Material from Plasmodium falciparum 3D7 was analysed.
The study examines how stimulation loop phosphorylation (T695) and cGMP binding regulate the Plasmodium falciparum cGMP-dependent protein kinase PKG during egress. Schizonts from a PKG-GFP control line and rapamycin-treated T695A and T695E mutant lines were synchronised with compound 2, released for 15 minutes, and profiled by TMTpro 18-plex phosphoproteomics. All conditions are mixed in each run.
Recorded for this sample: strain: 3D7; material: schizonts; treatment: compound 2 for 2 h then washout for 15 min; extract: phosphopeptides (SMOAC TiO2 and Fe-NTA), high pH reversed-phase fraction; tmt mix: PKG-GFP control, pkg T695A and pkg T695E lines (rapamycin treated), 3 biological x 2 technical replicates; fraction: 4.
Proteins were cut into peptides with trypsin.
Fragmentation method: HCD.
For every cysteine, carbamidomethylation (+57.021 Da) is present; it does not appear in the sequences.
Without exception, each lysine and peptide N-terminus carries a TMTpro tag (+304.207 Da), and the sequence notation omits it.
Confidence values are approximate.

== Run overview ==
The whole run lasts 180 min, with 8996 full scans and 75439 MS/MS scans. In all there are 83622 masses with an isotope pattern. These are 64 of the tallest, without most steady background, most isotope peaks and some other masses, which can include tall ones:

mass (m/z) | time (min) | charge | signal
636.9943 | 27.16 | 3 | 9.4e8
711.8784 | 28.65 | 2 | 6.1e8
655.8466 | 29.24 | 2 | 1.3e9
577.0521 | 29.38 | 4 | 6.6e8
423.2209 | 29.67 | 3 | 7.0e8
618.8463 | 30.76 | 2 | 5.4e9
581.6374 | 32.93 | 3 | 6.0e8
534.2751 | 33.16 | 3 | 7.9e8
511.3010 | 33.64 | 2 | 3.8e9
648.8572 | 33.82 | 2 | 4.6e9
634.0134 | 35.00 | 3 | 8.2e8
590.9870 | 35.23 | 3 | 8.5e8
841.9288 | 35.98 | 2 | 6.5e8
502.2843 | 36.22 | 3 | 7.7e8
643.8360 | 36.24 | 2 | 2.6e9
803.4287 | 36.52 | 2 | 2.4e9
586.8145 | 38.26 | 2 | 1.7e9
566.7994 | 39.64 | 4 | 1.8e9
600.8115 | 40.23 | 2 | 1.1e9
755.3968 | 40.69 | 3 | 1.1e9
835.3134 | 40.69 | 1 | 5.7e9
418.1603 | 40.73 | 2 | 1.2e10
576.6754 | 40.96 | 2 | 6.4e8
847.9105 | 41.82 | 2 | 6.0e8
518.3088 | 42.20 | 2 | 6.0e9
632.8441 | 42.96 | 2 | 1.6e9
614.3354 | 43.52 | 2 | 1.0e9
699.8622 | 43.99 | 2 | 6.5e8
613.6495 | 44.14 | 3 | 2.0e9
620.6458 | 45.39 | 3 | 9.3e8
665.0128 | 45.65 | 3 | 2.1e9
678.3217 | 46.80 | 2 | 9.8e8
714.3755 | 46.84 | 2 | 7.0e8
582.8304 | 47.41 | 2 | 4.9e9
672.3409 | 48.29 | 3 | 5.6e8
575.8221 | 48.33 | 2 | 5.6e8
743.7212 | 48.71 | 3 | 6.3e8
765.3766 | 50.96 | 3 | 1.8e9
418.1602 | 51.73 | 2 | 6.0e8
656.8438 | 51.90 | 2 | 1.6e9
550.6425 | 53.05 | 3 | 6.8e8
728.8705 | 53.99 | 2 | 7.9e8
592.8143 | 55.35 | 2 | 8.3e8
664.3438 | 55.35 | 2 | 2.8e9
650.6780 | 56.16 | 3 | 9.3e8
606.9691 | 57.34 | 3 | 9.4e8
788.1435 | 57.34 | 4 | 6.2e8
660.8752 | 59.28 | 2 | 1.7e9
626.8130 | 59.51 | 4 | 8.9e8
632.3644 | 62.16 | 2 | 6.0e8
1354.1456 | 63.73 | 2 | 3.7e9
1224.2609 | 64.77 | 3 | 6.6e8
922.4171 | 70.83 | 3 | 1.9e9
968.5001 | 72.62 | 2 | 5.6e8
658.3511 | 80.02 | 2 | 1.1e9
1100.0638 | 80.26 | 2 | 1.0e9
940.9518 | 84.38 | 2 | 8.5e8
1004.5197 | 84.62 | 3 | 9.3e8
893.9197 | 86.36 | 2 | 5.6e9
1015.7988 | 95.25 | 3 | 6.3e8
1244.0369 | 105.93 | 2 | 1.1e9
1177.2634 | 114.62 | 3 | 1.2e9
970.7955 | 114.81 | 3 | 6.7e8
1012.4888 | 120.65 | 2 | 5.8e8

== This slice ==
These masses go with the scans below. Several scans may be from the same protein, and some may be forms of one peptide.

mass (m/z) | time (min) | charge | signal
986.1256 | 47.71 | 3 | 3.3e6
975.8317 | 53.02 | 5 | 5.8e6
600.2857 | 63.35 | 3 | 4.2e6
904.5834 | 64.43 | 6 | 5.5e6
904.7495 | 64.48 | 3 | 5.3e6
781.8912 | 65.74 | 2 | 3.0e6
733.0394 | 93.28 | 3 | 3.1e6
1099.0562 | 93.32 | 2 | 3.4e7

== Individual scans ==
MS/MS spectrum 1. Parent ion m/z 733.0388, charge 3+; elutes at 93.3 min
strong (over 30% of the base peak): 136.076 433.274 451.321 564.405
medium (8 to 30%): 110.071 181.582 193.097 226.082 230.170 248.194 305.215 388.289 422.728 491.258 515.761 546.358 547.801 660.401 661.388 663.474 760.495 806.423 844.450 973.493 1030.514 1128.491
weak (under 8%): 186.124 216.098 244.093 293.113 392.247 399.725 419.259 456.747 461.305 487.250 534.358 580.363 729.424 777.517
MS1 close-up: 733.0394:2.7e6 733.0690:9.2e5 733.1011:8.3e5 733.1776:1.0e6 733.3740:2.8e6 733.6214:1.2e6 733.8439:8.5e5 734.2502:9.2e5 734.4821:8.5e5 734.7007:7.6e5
Fragment annotation: 451.321 [y1], 564.405 [y2], 663.474 [y3], 777.517 [y4], 433.274 [b1], 546.358 [b2], 660.401 [b3], 1128.491 [b7], 760.495 [y4-NH3], 729.424 [b4-H3PO4], 844.450 [b5-H3PO4], 973.493 [b6-H3PO4], 1030.514 [b7-H3PO4], 216.098 [EN-CO internal], 226.082 [EN-H2O internal], 244.093 [EN internal], 293.113 [YE internal], 136.076 [imm Y], 305.215 [whole tag]
Matches:
1) QLNS[Phospho]DEGYENVLK - very high
From: Uncharacterized protein (PF3D7_0307700, O97255)

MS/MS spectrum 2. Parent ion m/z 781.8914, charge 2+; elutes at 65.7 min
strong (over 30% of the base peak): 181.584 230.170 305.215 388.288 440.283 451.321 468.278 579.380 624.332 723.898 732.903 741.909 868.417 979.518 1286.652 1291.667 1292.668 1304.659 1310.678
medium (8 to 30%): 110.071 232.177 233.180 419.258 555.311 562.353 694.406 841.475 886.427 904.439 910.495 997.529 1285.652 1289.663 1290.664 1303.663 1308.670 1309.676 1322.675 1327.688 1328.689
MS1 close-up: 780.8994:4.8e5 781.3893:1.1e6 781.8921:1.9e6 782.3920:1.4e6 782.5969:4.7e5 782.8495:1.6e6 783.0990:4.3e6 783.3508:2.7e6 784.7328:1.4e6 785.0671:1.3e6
Fragment annotation: 451.321 [y1], 579.380 [y2], 694.406 [y3], 841.475 [y4], 468.278 [b1], 555.311 [b2], 562.353 [y2-NH3], 910.495 [y5-H3PO4], 997.529 [y6-H3PO4], 624.332 [b3-H3PO4], 886.427 [b5-H3PO4], 440.283 [a1], 732.903 [parent-H3PO4^2], 305.215 [whole tag]
Matches:
1) YSS[Phospho]FDQK - very high
From: Uncharacterized protein (PF3D7_0307700, O97255)

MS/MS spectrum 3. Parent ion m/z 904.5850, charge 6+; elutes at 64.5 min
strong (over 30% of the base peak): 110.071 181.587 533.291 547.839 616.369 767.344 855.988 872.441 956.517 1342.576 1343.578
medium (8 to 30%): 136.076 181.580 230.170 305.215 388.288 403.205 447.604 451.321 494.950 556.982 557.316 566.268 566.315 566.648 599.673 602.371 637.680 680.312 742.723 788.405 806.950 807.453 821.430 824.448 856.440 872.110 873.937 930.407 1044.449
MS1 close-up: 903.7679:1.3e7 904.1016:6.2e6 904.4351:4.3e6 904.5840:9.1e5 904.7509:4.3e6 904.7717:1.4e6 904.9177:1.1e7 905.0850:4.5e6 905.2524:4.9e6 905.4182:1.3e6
Fragment annotation: 403.205 [y3], 566.268 [y4], 680.312 [y5], 767.344 [y6], 930.407 [y7], 1044.449 [y8], 1342.576 [y11], 547.839 [b4^2], 616.369 [b5^2], 494.950 [b7^3], 533.291 [b8^3], 566.315 [b9^3], 637.680 [b11^3], 110.071 [imm H], 136.076 [imm Y], 305.215 [whole tag], 566.648 [b9^3 isotope], 1343.578 [y11 isotope]
Matches:
1) DKIEHHNDVVDQGEHVQHEETS[Phospho]DKNS[Phospho]PSNNYSNYNNR - low
2) DKIEHHNDVVDQGEHVQHEET[Phospho]SDKNS[Phospho]PSNNYSNYNNR - very low
3) DKIEHHNDVVDQGEHVQHEET[Phospho]S[Phospho]DKNSPSNNYSNYNNR - very low
Too few site-determining ions to place the modification firmly.
From: Uncharacterized protein (PF3D7_0307700, O97255)

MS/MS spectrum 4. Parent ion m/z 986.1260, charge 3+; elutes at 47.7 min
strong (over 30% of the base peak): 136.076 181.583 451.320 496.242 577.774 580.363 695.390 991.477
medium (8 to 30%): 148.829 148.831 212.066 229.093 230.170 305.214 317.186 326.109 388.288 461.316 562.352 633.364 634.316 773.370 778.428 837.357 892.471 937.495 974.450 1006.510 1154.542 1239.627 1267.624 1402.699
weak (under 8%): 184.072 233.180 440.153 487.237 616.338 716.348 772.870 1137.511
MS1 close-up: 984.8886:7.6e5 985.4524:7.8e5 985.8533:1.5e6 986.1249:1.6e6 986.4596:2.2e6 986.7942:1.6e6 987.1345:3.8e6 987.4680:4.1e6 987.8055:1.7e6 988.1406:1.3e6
Fragment annotation: 451.320 [y1], 580.363 [y2], 695.390 [y3], 461.316 [b1], 633.364 [b3], 317.186 [b3^2], 991.477 [b6], 496.242 [b6^2], 1154.542 [b7], 577.774 [b7^2], 1267.624 [b8], 634.316 [b8^2], 772.870 [b10^2], 562.352 [y2-H2O], 778.428 [y4-CH4SO], 892.471 [y5-CH4SO], 1006.510 [y6-CH4SO], 616.338 [b3-NH3], 974.450 [b6-NH3], 487.237 [b6-H2O^2], 1137.511 [b7-NH3], 1239.627 [a8], 229.093 [NN internal], 136.076 [imm Y], 305.214 [whole tag], 773.370 [b10^2 isotope]
Matches:
1) RGDENDYIYNNNNNNM[Oxidation]DEK - very high
From: Uncharacterized protein (PF3D7_0307700, O97255)

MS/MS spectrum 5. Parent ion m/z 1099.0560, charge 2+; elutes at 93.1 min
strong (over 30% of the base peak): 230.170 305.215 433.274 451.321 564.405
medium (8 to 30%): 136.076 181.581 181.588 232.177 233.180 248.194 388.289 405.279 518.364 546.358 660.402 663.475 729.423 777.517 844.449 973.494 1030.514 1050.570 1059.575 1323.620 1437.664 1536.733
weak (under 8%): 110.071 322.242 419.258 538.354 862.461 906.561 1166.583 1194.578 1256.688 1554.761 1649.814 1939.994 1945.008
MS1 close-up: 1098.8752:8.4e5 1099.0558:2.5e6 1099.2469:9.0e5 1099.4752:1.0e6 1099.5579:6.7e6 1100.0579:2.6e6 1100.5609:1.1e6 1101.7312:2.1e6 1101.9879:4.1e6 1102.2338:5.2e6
Same neutral mass as scan 1, in a different charge state and at about the same time. Shared peaks include scan 1's b1, b2, b3, y1, y2, y3 and y4.
Fragment annotation: 451.321 [y1], 564.405 [y2], 663.475 [y3], 777.517 [y4], 906.561 [y5], 433.274 [b1], 546.358 [b2], 660.402 [b3], 729.423 [b4-H3PO4], 844.449 [b5-H3PO4], 973.494 [b6-H3PO4], 1030.514 [b7-H3PO4], 405.279 [a1], 518.364 [a2], 136.076 [imm Y], 305.215 [whole tag]
Matches:
1) QLNS[Phospho]DEGYENVLK - high
From: Uncharacterized protein (PF3D7_0307700, O97255)

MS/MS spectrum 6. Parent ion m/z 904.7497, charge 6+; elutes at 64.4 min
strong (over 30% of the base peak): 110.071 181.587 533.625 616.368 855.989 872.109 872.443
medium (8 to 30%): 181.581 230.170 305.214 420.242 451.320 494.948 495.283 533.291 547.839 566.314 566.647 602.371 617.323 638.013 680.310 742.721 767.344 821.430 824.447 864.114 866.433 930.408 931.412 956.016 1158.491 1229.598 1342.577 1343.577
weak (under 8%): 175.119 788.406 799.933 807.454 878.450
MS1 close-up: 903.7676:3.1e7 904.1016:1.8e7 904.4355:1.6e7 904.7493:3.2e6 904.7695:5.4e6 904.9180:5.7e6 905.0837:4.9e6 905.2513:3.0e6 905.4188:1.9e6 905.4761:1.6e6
Fragment annotation: 175.119 [y1], 680.310 [y5], 767.344 [y6], 930.408 [y7], 1158.491 [y9], 1342.577 [y11], 420.242 [b1], 547.839 [b4^2], 616.368 [b5^2], 494.948 [b7^3], 533.291 [b8^3], 566.314 [b9^3], 956.016 [b11^2], 110.071 [imm H], 305.214 [whole tag], 495.283 [b7^3 isotope], 533.625 [b8^3 isotope], 566.647 [b9^3 isotope], 931.412 [y7 isotope], 1343.577 [y11 isotope]
Matches:
1) DKIEHHNDVVDQGEHVQHEETS[Phospho]DKNS[Phospho]PSNNYSNYNNR as its M+1 isotope - low
2) DKIEHHNDVVDQGEHVQHEET[Phospho]SDKNS[Phospho]PSNNYSNYNNR as its M+1 isotope - very low
3) DKIEHHNDVVDQGEHVQHEET[Phospho]S[Phospho]DKNSPSNNYSNYNNR as its M+1 isotope - very low
Too few site-determining ions to place the modification firmly.
From: Uncharacterized protein (PF3D7_0307700, O97255)

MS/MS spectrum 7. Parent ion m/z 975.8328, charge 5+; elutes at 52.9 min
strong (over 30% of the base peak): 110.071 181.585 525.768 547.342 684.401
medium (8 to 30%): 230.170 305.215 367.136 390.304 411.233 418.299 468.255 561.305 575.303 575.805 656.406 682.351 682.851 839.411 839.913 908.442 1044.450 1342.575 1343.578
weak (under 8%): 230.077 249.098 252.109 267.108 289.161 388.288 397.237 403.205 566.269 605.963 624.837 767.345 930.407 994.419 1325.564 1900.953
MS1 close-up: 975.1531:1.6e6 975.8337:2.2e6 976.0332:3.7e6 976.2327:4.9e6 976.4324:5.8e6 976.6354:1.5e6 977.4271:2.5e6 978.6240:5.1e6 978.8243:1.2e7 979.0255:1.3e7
Fragment annotation: 289.161 [y2], 403.205 [y3], 566.269 [y4], 767.345 [y6], 930.407 [y7], 1044.450 [y8], 1342.575 [y11], 418.299 [b1], 547.342 [b2], 684.401 [b3], 411.233 [b4^2], 468.255 [b5^2], 525.768 [b6^2], 575.303 [b7^2], 624.837 [b8^2], 682.351 [b9^2], 839.411 [b12^2], 390.304 [a1], 656.406 [a3], 230.077 [ND internal], 249.098 [EH-H2O internal], 252.109 [HN internal], 267.108 [EH internal], 367.136 [HND internal], 110.071 [imm H], 305.215 [whole tag], 575.805 [b7^2 isotope], 682.851 [b9^2 isotope], 839.913 [b12^2 isotope], 1343.578 [y11 isotope]
Matches:
1) IEHHNDVVDQGEHVQHEETS[Phospho]DKNS[Phospho]PSNNYSNYNNR - low
2) IEHHNDVVDQGEHVQHEET[Phospho]SDKNS[Phospho]PSNNYSNYNNR - very low
3) IEHHNDVVDQGEHVQHEET[Phospho]S[Phospho]DKNSPSNNYSNYNNR - very low
Too few site-determining ions to place the modification firmly.
From: Uncharacterized protein (PF3D7_0307700, O97255)

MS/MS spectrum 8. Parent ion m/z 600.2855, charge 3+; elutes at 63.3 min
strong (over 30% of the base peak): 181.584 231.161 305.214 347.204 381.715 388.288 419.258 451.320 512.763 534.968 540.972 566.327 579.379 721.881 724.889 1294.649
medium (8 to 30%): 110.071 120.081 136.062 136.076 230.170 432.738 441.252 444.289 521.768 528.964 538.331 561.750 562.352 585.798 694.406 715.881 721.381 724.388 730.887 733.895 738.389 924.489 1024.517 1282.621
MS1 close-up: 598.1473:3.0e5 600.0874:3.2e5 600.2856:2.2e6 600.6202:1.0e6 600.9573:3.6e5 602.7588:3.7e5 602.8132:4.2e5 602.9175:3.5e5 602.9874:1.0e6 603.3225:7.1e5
Against scan 2, the neutral mass is about 236.07 Da heavier. Recurring here: scan 2's y1, y2 and y3.
Fragment annotation: 451.320 [y1], 579.379 [y2], 694.406 [y3], 231.161 [b1^2], 562.352 [y2-NH3], 347.204 [b3-H3PO4^2], 561.750 [b6-H3PO4^2], 120.081 [imm F], 136.076 [imm Y], 305.214 [whole tag]
Matches:
1) RYS[Phospho]S[Phospho]FDQK - high
From: Uncharacterized protein (PF3D7_0307700, O97255)

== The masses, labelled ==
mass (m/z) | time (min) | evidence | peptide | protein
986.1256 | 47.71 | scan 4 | RGDENDYIYNNNNNNM[Oxidation]DEK | Uncharacterized protein (O97255)
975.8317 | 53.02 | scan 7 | IEHHNDVVDQGEHVQHEETS[Phospho]DKNS[Phospho]PSNNYSNYNNR (site uncertain) | Uncharacterized protein (O97255)
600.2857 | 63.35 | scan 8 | RYS[Phospho]S[Phospho]FDQK | Uncharacterized protein (O97255)
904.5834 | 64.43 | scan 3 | DKIEHHNDVVDQGEHVQHEETS[Phospho]DKNS[Phospho]PSNNYSNYNNR (site uncertain) | Uncharacterized protein (O97255)
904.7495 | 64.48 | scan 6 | DKIEHHNDVVDQGEHVQHEETS[Phospho]DKNS[Phospho]PSNNYSNYNNR as its M+1 isotope (site uncertain) | Uncharacterized protein (O97255)
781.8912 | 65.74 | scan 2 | YSS[Phospho]FDQK | Uncharacterized protein (O97255)
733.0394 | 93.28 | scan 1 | QLNS[Phospho]DEGYENVLK | Uncharacterized protein (O97255)
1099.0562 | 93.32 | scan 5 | QLNS[Phospho]DEGYENVLK | Uncharacterized protein (O97255)

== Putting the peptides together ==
- Scans 1, 2, 3, 4, 5, 6, 7 and 8: 6 peptides of Uncharacterized protein (PF3D7_0307700, O97255). These scans cover residues 483-519, 545-557, 707-714 and 719-737 of its 1826 residues.